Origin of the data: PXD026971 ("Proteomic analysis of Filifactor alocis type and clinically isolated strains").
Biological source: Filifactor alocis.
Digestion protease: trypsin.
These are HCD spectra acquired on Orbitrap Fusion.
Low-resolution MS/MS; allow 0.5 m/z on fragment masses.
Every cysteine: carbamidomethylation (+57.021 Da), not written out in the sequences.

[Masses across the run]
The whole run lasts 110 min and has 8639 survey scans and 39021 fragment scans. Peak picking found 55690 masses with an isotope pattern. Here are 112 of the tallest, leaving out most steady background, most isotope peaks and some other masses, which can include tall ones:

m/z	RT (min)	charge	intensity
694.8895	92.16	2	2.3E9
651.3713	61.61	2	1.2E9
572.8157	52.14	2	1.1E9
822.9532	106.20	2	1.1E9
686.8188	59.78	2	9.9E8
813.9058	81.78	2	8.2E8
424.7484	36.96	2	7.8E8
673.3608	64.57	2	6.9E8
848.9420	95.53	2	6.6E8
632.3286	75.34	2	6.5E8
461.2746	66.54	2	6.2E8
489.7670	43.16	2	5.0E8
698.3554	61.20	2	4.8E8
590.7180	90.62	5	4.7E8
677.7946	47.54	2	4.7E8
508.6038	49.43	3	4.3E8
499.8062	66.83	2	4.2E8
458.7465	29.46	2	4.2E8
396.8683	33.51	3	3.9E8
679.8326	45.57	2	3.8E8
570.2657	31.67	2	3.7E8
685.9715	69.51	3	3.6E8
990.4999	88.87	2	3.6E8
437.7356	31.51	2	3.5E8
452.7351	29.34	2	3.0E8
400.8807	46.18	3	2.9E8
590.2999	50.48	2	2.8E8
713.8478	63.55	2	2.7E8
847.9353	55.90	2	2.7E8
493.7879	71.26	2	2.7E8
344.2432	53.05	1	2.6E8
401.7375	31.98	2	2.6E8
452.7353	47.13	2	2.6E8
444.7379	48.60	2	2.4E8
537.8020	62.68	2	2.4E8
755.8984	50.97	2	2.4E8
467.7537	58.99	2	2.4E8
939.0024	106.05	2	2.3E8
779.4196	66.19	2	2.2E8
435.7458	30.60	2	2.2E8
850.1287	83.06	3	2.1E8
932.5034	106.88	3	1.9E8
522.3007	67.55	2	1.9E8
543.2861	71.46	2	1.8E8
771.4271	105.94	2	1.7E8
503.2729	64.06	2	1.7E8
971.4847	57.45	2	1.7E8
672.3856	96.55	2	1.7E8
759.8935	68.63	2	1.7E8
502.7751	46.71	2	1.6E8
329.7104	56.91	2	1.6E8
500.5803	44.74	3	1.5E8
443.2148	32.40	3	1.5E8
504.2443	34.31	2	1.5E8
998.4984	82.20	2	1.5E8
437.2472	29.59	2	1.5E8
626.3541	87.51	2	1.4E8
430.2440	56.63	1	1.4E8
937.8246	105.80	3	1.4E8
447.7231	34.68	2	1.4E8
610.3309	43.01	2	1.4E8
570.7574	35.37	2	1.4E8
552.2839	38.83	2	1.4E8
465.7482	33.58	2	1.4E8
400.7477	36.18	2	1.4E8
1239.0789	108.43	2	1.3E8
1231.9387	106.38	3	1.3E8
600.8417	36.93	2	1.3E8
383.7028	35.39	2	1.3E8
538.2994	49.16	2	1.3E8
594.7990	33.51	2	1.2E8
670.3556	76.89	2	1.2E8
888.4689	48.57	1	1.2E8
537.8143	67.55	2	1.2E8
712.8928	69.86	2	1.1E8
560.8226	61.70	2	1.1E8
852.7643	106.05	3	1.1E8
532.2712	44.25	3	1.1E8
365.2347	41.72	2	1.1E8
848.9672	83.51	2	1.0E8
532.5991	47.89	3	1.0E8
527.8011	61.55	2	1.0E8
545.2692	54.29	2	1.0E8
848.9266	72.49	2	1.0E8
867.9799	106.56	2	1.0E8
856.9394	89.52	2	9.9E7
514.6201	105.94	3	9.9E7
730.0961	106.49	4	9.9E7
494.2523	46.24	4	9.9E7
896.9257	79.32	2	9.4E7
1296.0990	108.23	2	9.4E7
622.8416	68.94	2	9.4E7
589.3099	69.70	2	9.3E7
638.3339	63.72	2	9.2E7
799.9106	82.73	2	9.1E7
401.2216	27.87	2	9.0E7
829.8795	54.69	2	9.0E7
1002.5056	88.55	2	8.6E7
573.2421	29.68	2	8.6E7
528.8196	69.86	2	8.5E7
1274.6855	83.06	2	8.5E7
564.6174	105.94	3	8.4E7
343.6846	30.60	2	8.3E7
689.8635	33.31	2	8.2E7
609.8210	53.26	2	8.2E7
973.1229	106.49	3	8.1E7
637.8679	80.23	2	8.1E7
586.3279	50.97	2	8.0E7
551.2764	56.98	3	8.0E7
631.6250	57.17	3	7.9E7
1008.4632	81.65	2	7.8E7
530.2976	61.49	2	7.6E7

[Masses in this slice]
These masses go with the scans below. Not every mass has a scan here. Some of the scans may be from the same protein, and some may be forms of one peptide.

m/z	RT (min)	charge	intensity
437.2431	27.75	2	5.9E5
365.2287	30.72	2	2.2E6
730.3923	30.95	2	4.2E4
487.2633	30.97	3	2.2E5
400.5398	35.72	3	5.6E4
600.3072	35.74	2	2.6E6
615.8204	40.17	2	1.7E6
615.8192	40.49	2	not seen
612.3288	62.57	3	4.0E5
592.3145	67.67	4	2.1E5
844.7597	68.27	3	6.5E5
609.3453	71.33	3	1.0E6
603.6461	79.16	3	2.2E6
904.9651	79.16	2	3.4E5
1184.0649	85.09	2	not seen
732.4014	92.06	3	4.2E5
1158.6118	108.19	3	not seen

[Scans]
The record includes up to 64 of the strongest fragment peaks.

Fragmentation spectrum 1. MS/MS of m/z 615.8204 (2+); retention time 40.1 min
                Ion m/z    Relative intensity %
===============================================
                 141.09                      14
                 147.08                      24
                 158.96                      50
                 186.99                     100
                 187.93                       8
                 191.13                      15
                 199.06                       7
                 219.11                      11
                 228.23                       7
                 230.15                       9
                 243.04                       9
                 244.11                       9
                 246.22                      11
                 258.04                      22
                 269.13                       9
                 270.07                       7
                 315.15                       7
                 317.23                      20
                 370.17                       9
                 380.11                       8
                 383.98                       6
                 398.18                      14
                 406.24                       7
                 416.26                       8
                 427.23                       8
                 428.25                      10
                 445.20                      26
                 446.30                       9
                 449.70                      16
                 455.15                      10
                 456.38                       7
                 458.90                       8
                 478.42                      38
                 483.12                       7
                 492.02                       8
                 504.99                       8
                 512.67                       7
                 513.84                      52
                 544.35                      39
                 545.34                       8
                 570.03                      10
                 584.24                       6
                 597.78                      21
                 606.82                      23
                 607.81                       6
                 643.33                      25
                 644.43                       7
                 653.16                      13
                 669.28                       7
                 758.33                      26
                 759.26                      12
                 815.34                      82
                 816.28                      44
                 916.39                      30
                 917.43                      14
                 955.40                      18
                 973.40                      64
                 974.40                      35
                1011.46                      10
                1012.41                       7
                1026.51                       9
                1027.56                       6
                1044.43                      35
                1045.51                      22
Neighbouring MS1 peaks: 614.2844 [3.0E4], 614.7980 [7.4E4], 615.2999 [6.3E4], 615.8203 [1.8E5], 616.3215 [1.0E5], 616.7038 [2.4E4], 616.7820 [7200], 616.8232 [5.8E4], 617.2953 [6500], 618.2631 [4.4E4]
Peaks accounted for: 186.99 [b2], 815.34 [y8], 973.40 [y10], 513.84 [y11-H2O 2+], 158.96 [a2], 816.28 [y8 iso1], 544.35 [y5], 1044.43 [y11], 974.40 [y10 iso1], 916.39 [y9], 445.20 [y4], 758.33 [y7], 643.33 [y6], 147.08 [y1], 606.82 [precursor-H2O 2+], 258.04 [b3], 1045.51 [y11 iso1], 317.23 [y3], 955.40 [y10-H2O], 398.18 [b5-H2O], 917.43 [y9 iso1], 759.26 [y7 iso1], 246.22 [y2], 455.15 [b6-H2O], 428.25 [y4-NH3], 1026.51 [y11-H2O], 230.15 [a3], 446.30 [y4 iso1], 545.34 [y5 iso1], 427.23 [y4-H2O], 416.26 [b5], 458.90 [y9 2+], 644.43 [y6 iso1], 669.28 [b8-H2O], 228.23 [y2-H2O], 315.15 [b4]
Best candidate: GEAGTGDVVQAVK
Probability: 99%
Protein: Pyridoxal 5'-phosphate synthase subunit PdxS (pdxS, D6GQ83)

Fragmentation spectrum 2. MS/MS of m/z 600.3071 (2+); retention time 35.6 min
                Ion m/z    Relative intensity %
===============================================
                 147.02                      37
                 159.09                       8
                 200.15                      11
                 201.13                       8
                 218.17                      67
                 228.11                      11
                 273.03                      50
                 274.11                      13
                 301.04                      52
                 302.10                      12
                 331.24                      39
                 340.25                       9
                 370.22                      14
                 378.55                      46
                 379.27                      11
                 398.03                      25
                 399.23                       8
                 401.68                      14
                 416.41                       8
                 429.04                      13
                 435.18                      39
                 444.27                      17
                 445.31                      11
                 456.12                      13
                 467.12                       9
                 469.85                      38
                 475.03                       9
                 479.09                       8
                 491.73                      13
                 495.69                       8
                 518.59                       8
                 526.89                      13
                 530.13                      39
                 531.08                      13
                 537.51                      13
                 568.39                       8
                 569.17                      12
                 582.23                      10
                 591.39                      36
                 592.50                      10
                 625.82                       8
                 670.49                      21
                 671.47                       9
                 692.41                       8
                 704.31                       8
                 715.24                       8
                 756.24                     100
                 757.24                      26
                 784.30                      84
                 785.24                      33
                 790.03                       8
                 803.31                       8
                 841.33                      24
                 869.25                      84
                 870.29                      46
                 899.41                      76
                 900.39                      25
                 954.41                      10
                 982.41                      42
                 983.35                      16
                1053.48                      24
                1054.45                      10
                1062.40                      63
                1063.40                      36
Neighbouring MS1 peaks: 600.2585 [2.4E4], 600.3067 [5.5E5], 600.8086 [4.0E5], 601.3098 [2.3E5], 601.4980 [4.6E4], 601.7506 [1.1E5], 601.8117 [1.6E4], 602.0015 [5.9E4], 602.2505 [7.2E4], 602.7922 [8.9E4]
Peaks accounted for: 756.24 [b6], 784.30 [y7], 869.25 [b7], 899.41 [y8], 218.17 [y2], 1062.40 [y9], 301.04 [b2], 273.03 [a2], 378.55 [b6 2+], 870.29 [b7 iso1], 982.41 [b8], 435.18 [b7 2+], 530.13 [b4], 331.24 [y3], 147.02 [y1], 591.39 [precursor-H2O 2+], 1063.40 [y9 iso1], 785.24 [y7 iso1], 757.24 [b6 iso1], 900.39 [y8 iso1], 398.03 [b3-H2O], 841.33 [a7], 1053.48 [b9], 670.49 [y6], 444.27 [y4], 983.35 [b8 iso1], 531.08 [b4 iso1], 491.73 [b8 2+], 200.15 [y2-H2O], 954.41 [a8], 1054.45 [b9 iso1], 671.47 [y6 iso1]
Best candidate: HYDNPEIIAK
Probability: 99%
Protein: Pyridoxal 5'-phosphate synthase subunit PdxS (pdxS, D6GQ83)

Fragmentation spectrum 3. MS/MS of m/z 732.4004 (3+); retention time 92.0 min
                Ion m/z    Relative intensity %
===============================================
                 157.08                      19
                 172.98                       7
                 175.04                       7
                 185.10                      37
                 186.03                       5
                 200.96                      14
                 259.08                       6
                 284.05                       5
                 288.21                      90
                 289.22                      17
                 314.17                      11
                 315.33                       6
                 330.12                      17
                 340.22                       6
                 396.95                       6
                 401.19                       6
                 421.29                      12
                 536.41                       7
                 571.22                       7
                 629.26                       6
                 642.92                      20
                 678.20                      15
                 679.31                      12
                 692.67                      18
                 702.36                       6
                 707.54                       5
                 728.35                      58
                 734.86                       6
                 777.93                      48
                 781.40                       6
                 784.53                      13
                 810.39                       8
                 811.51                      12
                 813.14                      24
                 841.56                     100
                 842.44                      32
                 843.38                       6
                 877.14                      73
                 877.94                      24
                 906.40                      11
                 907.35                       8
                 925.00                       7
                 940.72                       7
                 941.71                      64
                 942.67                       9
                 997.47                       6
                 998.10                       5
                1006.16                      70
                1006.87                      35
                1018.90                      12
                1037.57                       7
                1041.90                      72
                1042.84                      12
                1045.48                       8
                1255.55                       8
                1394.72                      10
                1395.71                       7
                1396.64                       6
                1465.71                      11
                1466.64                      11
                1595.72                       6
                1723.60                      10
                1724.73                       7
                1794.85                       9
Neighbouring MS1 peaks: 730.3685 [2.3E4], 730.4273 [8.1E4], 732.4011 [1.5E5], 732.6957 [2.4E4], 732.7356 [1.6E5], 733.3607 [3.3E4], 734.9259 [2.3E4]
Peaks accounted for: 841.56 [y16 2+], 288.21 [y2], 877.14 [y17 2+], 1041.90 [y20 2+], 1006.16 [y19 2+], 941.71 [y18 2+], 728.35 [y13 2+], 777.93 [y14 2+], 185.10 [b2], 813.14 [y15 2+ or b16 2+], 642.92 [y11 2+], 157.08 [a2 or y1-H2O], 692.67 [y12 2+], 678.20 [b14 2+], 784.53 [a9], 314.17 [b3], 175.04 [y1]
Best candidate: IAEEAGAVAVMALERIPADIR
Probability: 99%
Protein: Pyridoxal 5'-phosphate synthase subunit PdxS (pdxS, D6GQ83)

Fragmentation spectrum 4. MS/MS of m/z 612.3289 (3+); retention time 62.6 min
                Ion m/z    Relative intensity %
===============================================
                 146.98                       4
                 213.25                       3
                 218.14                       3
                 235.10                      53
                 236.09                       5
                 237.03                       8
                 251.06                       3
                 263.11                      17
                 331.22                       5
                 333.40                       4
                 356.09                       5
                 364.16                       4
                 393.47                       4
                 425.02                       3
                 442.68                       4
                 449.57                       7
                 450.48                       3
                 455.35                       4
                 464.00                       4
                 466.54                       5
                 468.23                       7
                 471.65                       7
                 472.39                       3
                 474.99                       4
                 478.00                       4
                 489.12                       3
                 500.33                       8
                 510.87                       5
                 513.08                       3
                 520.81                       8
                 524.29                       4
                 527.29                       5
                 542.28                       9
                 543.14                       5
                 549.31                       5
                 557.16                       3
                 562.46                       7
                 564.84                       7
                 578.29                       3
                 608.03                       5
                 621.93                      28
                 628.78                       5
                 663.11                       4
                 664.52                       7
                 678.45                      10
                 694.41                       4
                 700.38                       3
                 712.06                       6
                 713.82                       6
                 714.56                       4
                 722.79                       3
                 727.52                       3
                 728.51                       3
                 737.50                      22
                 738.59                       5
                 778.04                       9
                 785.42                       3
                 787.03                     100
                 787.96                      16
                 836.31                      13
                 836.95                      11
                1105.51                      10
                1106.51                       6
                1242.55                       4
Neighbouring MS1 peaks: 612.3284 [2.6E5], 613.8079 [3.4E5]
Peaks accounted for: 787.03 [y13 2+], 235.10 [a2], 737.50 [y12 2+], 263.11 [b2], 836.95 [y14 2+], 778.04 [y13-H2O 2+], 468.23 [y4], 562.46 [b5], 331.22 [y3], 218.14 [y2]
Best candidate: YVVSLREDELYHIAK
Probability: 99%
Protein: Pyridoxal 5'-phosphate synthase subunit PdxS (pdxS, D6GQ83)

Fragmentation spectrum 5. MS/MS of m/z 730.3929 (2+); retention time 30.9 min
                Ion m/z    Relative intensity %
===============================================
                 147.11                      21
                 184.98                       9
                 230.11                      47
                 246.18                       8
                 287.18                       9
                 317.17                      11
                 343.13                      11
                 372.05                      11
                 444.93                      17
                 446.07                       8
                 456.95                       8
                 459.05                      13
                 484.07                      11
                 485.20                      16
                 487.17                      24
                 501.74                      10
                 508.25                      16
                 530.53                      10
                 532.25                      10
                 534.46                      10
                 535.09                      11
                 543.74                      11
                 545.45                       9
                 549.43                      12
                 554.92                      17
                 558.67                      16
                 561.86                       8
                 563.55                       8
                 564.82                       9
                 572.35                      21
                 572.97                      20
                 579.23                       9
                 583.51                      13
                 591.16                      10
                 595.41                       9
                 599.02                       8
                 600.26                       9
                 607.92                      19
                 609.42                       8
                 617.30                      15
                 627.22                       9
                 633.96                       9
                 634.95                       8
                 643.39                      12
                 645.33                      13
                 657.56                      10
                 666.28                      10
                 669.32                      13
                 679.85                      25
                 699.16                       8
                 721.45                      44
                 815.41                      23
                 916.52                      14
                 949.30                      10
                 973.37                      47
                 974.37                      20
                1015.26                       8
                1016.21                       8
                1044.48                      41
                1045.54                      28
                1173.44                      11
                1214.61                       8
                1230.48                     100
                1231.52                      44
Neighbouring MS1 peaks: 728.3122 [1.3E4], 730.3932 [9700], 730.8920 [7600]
Compared with scan 1, this peptide measures about 229.15 Da heavier. The peaks in common include that scan's y1, y2, y3, y6, y8, y10 and y11. Shifted by that mass: scan 1's b3 to 487.17 (b5 here), b5 to 645.33 (b7 here).
Peaks accounted for: 1230.48 [y13], 230.11 [b2], 973.37 [y10], 1231.52 [y13 iso1], 721.45 [precursor-H2O 2+], 1044.48 [y11], 1045.54 [y11 iso1], 679.85 [y14 2+], 487.17 [b5], 815.41 [y8], 147.11 [y1], 974.37 [y10 iso1], 916.52 [y9 or b10], 645.33 [b7], 643.39 [y6], 317.17 [y3], 1173.44 [y12], 627.22 [b7-H2O], 287.18 [b3], 246.18 [y2], 1214.61 [b13], 1015.26 [b11]
Best candidate: TKGEAGTGDVVQAVK
Probability: 99%
Protein: Pyridoxal 5'-phosphate synthase subunit PdxS (pdxS, D6GQ83)

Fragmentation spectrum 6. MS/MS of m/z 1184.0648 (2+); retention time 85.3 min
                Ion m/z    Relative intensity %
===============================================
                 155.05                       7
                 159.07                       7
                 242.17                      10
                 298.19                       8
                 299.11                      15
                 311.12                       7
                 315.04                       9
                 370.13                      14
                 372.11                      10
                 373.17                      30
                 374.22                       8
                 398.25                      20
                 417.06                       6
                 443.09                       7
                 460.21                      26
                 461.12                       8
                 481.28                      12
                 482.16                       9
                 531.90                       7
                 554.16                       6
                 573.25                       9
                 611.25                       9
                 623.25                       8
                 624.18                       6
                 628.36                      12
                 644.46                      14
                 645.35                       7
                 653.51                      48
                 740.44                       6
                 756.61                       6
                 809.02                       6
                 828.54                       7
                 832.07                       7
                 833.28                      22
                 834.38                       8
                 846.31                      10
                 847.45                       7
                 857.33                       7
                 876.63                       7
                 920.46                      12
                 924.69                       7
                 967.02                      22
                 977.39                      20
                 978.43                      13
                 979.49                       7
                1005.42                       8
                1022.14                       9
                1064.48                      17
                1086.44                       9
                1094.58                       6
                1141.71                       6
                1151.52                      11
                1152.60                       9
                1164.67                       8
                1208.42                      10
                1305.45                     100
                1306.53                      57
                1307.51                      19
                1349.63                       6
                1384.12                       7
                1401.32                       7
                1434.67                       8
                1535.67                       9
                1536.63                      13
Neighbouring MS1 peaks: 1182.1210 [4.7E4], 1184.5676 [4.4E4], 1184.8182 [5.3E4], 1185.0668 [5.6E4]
Peaks accounted for: no ion series assigned
Best candidate: not identified

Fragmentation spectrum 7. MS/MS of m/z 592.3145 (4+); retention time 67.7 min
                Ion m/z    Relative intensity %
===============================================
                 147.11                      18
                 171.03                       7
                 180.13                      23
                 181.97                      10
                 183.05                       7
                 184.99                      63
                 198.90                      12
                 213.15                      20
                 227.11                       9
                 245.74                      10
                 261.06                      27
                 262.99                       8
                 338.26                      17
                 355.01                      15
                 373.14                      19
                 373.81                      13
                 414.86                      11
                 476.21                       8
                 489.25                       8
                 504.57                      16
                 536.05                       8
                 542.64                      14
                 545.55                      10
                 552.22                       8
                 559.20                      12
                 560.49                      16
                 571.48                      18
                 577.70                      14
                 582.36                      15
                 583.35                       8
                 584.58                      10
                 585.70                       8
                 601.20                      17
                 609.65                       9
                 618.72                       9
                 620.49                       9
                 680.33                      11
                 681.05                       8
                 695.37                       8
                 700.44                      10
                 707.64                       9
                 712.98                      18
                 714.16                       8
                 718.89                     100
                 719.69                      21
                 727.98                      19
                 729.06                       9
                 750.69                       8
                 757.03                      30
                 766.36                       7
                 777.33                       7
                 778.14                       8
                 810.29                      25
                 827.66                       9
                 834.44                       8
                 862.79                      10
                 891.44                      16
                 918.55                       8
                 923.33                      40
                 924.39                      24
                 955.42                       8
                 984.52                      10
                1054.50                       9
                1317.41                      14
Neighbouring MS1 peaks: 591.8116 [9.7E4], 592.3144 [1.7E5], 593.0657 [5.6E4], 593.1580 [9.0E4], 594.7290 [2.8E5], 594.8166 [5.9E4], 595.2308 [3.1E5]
Peaks accounted for: no ion series assigned
Best candidate: unassigned

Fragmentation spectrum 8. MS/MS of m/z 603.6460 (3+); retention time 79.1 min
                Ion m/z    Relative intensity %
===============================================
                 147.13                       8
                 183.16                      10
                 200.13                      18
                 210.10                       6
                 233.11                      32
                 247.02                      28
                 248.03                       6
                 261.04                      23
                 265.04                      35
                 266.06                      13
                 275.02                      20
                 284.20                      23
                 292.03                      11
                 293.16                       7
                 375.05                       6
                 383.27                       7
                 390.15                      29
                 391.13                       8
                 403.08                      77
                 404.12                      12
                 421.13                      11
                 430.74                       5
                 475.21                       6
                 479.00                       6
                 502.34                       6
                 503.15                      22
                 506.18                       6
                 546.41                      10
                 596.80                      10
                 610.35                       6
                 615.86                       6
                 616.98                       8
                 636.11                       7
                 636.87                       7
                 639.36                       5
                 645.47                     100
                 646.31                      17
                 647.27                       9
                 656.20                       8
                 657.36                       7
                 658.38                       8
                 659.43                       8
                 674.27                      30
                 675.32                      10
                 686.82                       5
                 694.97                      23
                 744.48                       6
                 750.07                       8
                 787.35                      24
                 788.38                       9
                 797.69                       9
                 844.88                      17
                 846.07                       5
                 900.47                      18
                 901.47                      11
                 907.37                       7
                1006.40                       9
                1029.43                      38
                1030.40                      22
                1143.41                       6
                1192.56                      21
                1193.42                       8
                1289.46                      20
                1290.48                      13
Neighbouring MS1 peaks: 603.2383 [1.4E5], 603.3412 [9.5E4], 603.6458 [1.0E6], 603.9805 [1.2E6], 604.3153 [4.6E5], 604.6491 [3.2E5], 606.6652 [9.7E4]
Peaks accounted for: 645.47 [y10 2+], 403.08 [b3-H2O], 1029.43 [y8], 265.04 [a2], 674.27 [y5], 787.35 [y6], 694.97 [y11 2+], 284.20 [y2], 1030.40 [y8 iso1], 1192.56 [y9], 1289.46 [y10], 275.02 [b2-H2O], 900.47 [y7], 1290.48 [y10 iso1], 404.12 [b3-H2O iso1], 421.13 [b3], 901.47 [y7 iso1], 596.80 [y9 2+], 675.32 [y5 iso1], 788.38 [y6 iso1], 656.20 [y5-H2O], 147.13 [y1], 1193.42 [y9 iso1], 383.27 [y3]
Best candidate: EYQVPYELIQYVHK
Probability: 99%
Protein: Pyridoxal 5'-phosphate synthase subunit PdxS (pdxS, D6GQ83)

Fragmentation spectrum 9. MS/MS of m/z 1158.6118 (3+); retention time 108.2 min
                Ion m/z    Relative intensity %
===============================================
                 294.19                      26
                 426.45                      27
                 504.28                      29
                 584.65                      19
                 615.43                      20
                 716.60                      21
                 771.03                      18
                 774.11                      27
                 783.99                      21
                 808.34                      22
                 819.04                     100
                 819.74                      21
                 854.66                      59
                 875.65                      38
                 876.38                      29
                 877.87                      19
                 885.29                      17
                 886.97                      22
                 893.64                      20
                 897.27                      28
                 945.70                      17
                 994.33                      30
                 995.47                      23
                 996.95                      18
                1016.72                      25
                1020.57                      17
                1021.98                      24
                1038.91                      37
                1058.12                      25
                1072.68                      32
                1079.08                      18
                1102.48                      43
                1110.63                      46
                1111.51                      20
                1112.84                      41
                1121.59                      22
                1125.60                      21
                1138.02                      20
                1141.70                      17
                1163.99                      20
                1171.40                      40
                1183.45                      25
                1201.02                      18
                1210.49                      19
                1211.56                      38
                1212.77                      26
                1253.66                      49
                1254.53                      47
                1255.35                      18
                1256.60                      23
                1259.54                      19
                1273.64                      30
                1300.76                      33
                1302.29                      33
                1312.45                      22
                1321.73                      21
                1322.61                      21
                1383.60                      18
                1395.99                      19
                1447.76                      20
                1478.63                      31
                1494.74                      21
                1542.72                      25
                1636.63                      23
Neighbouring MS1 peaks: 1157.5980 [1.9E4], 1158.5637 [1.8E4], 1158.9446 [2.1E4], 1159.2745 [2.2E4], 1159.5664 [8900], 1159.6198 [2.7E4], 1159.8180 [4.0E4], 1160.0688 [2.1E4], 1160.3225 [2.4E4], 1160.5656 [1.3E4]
Peaks accounted for: 819.04 [b18 2+], 854.66 [y8], 1253.66 [y13], 1254.53 [y13 iso1], 1110.63 [b12], 1211.56 [b13], 875.65 [b19 2+], 504.28 [b5-NH3], 294.19 [y2], 1125.60 [y11], 1494.74 [b16 or y15], 1111.51 [b12 iso1]
Best candidate: LPVPNFSAGGVATPADAALMVQLGADGVFVGSGIFK
Probability: 60%
Not ruled out: anything else 40%
Protein: Pyridoxal 5'-phosphate synthase subunit PdxS (pdxS, D6GQ83), if the peptide is right

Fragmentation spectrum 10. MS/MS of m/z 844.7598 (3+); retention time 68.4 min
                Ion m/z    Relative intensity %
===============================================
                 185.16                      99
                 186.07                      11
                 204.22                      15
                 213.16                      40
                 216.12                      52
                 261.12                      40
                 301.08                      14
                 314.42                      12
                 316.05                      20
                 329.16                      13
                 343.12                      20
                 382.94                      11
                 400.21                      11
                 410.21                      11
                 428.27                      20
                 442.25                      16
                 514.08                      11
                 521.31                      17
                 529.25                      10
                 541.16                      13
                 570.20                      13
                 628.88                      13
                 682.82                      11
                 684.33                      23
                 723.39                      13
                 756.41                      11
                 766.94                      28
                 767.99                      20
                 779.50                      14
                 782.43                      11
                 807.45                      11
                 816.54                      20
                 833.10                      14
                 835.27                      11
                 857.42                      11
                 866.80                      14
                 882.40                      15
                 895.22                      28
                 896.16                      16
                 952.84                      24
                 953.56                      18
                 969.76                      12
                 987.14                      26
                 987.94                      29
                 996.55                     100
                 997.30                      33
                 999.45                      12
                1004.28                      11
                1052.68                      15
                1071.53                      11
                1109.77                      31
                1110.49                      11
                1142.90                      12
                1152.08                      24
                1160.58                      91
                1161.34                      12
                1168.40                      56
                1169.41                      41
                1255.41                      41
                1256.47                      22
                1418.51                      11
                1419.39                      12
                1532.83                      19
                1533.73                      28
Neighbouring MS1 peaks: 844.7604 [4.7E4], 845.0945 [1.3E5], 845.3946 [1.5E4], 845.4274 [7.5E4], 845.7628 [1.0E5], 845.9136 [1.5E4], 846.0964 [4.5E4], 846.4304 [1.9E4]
Peaks accounted for: no ion series assigned
Best candidate: no reliable match

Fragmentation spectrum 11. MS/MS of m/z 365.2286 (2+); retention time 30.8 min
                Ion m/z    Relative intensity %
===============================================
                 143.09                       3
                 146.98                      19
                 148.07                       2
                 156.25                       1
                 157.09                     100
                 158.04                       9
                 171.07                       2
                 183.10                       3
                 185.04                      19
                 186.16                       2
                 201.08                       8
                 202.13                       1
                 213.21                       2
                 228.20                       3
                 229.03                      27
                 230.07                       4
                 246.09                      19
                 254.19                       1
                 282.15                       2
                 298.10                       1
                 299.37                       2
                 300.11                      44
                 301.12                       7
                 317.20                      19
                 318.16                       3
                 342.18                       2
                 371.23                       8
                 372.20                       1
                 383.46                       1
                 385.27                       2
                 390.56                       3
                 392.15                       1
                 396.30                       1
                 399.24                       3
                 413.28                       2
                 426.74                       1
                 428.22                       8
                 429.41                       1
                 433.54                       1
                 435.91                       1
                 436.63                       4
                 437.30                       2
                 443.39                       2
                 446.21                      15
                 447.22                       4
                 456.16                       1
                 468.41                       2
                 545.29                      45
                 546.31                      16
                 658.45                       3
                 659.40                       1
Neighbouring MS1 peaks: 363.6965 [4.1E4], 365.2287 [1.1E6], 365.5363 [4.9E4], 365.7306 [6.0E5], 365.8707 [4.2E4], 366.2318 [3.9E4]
Peaks accounted for: 157.09 [a2], 545.29 [y5], 300.11 [y3-NH3], 229.03 [y2-NH3], 246.09 [y2], 146.98 [y1], 317.20 [y3], 185.04 [b2], 546.31 [y5 iso1], 446.21 [y4], 428.22 [y4-H2O], 447.22 [y4 iso1], 228.20 [y2-H2O], 658.45 [y6], 659.40 [y6 iso1], 429.41 [y4-H2O iso1]
Best candidate: AIVEAVK
Probability: 99%
Protein: Pyridoxal 5'-phosphate synthase subunit PdxS (pdxS, D6GQ83)

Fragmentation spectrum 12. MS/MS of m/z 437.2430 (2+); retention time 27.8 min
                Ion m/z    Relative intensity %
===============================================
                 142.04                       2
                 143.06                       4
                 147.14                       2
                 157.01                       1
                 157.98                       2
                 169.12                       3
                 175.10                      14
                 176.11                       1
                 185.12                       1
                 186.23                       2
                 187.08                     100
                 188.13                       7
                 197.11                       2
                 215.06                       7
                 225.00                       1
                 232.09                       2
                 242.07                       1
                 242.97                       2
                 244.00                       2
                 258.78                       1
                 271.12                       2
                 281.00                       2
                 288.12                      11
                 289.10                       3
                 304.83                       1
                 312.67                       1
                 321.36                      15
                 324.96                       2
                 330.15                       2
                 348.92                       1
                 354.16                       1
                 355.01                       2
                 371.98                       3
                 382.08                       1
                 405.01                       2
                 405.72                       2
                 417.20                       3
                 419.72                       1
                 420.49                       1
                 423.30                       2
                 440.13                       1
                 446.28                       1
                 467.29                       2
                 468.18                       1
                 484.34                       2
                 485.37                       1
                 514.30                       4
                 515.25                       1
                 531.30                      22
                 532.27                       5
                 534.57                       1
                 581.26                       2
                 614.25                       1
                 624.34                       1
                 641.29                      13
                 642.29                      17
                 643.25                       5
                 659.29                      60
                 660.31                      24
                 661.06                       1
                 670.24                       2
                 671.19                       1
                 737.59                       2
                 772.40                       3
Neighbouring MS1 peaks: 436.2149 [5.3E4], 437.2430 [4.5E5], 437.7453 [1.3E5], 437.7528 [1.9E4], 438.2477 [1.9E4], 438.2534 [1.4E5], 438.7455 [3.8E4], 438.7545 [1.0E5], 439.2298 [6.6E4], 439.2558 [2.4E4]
Peaks accounted for: 187.08 [a2], 659.29 [y5], 660.31 [y5 iso1], 531.30 [y4], 642.29 [y5-NH3], 321.36 [y5-H2O 2+], 175.10 [y1], 641.29 [y5-H2O], 288.12 [y2], 215.06 [b2], 643.25 [y5-NH3 iso1], 532.27 [y4 iso1], 514.30 [y4-NH3], 417.20 [y3], 772.40 [y6], 157.98 [y1-NH3], 197.11 [b2-H2O], 271.12 [y2-NH3], 515.25 [y4-NH3 iso1]
Best candidate: TIQNEIR
Probability: 95%
Protein: Pyridoxal 5'-phosphate synthase subunit PdxS (pdxS, D6GQ83)

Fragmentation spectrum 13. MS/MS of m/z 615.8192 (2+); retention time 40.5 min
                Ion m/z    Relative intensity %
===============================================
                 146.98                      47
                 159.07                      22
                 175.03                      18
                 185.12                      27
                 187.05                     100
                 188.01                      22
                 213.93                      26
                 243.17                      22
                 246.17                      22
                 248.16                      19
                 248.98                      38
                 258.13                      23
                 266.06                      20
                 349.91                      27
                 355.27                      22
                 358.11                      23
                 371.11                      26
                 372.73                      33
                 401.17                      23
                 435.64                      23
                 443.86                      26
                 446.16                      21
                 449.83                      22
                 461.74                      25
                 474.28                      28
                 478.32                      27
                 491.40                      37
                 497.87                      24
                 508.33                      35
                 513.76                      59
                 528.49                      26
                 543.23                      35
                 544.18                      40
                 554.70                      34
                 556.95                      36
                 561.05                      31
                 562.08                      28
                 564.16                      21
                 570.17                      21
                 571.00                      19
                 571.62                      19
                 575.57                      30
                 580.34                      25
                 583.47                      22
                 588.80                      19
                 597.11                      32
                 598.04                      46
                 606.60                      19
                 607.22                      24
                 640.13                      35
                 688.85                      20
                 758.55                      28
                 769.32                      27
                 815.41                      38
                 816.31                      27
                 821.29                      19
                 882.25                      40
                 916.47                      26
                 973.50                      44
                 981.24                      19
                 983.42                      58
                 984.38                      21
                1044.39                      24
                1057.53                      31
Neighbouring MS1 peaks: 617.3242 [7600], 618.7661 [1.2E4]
Same precursor as scan 1 and at about the same time. The peaks in common include that scan's y1, y2, y5, y7, y8, y9, y10 and y11.
Peaks accounted for: 187.05 [b2], 146.98 [y1], 973.50 [y10], 544.18 [y5], 815.41 [y8], 758.55 [y7], 916.47 [y9], 1044.39 [y11], 258.13 [b3], 159.07 [a2], 246.17 [y2], 570.17 [b7-H2O], 606.60 [precursor-H2O 2+]
Best candidate: GEAGTGDVVQAVK
Probability: 99%
Protein: Pyridoxal 5'-phosphate synthase subunit PdxS (pdxS, D6GQ83)

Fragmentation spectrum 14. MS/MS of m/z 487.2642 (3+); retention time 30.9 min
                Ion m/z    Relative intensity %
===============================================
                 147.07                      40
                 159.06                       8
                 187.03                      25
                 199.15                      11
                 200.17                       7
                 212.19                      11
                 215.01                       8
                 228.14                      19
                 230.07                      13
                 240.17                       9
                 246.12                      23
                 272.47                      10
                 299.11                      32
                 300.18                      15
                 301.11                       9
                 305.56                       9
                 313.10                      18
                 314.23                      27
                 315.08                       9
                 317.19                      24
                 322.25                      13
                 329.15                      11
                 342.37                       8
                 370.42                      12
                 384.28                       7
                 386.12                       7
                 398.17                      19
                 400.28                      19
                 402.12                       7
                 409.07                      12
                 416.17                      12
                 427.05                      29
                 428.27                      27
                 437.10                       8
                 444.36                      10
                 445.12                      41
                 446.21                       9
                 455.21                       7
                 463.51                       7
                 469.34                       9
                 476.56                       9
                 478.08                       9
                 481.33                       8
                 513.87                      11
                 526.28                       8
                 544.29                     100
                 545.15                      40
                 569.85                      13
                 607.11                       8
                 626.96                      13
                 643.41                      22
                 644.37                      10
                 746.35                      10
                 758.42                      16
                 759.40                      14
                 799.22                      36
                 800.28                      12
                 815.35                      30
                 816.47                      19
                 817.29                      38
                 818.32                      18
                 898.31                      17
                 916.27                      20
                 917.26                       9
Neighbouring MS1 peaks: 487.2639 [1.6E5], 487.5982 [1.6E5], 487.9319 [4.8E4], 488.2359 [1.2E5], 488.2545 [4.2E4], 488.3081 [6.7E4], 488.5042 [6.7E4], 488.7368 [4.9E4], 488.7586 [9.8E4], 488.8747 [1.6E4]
The same neutral mass as scan 5, in a different charge state and at about the same time. Shared peaks include scan 5's b2, y1, y2, y3, y6 and y8.
Peaks accounted for: 544.29 [y5], 445.12 [y4], 545.15 [y5 iso1], 147.07 [y1], 817.29 [b9], 299.11 [y3-H2O], 815.35 [y8], 314.23 [b7-H2O 2+], 317.19 [y3], 246.12 [y2], 643.41 [y6], 816.47 [y8 iso1], 228.14 [y2-H2O], 398.17 [b4-H2O], 818.32 [b9 iso1], 758.42 [y7], 322.25 [y6 2+], 230.07 [b2], 409.07 [b9 2+], 416.17 [b4], 644.37 [y6 iso1], 446.21 [y4 iso1], 481.33 [precursor-H2O 3+], 159.06 [y3 2+]
Best candidate: TKGEAGTGDVVQAVK
Probability: 99%
Protein: Pyridoxal 5'-phosphate synthase subunit PdxS (pdxS, D6GQ83)

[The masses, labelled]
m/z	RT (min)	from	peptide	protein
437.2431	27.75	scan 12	TIQNEIR	pdxS
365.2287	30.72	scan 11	AIVEAVK	pdxS
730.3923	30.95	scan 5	TKGEAGTGDVVQAVK	pdxS
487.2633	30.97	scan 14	TKGEAGTGDVVQAVK	pdxS
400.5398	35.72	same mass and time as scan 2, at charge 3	HYDNPEIIAK	pdxS
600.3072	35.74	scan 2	HYDNPEIIAK	pdxS
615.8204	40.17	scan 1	GEAGTGDVVQAVK	pdxS
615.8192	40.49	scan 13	GEAGTGDVVQAVK	pdxS
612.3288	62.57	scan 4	YVVSLREDELYHIAK	pdxS
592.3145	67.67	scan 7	unknown	-
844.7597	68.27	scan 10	unknown	-
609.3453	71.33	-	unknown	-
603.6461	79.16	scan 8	EYQVPYELIQYVHK	pdxS
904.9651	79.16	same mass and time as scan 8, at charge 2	EYQVPYELIQYVHK	pdxS
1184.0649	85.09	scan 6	unknown	-
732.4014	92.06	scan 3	IAEEAGAVAVMALERIPADIR	pdxS
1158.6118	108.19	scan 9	LPVPNFSAGGVATPADAALMVQLGADGVFVGSGIFK (uncertain)	pdxS, if the peptide is right

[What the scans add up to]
- Scans 1, 2, 3, 4, 5, 8, 11, 12, 13 and 14: 8 peptides of Pyridoxal 5'-phosphate synthase subunit PdxS (pdxS, D6GQ83). These scans cover residues 22-42, 137-151, 155-190 and 239-255 of its 279 residues. Scan 9 may belong here too.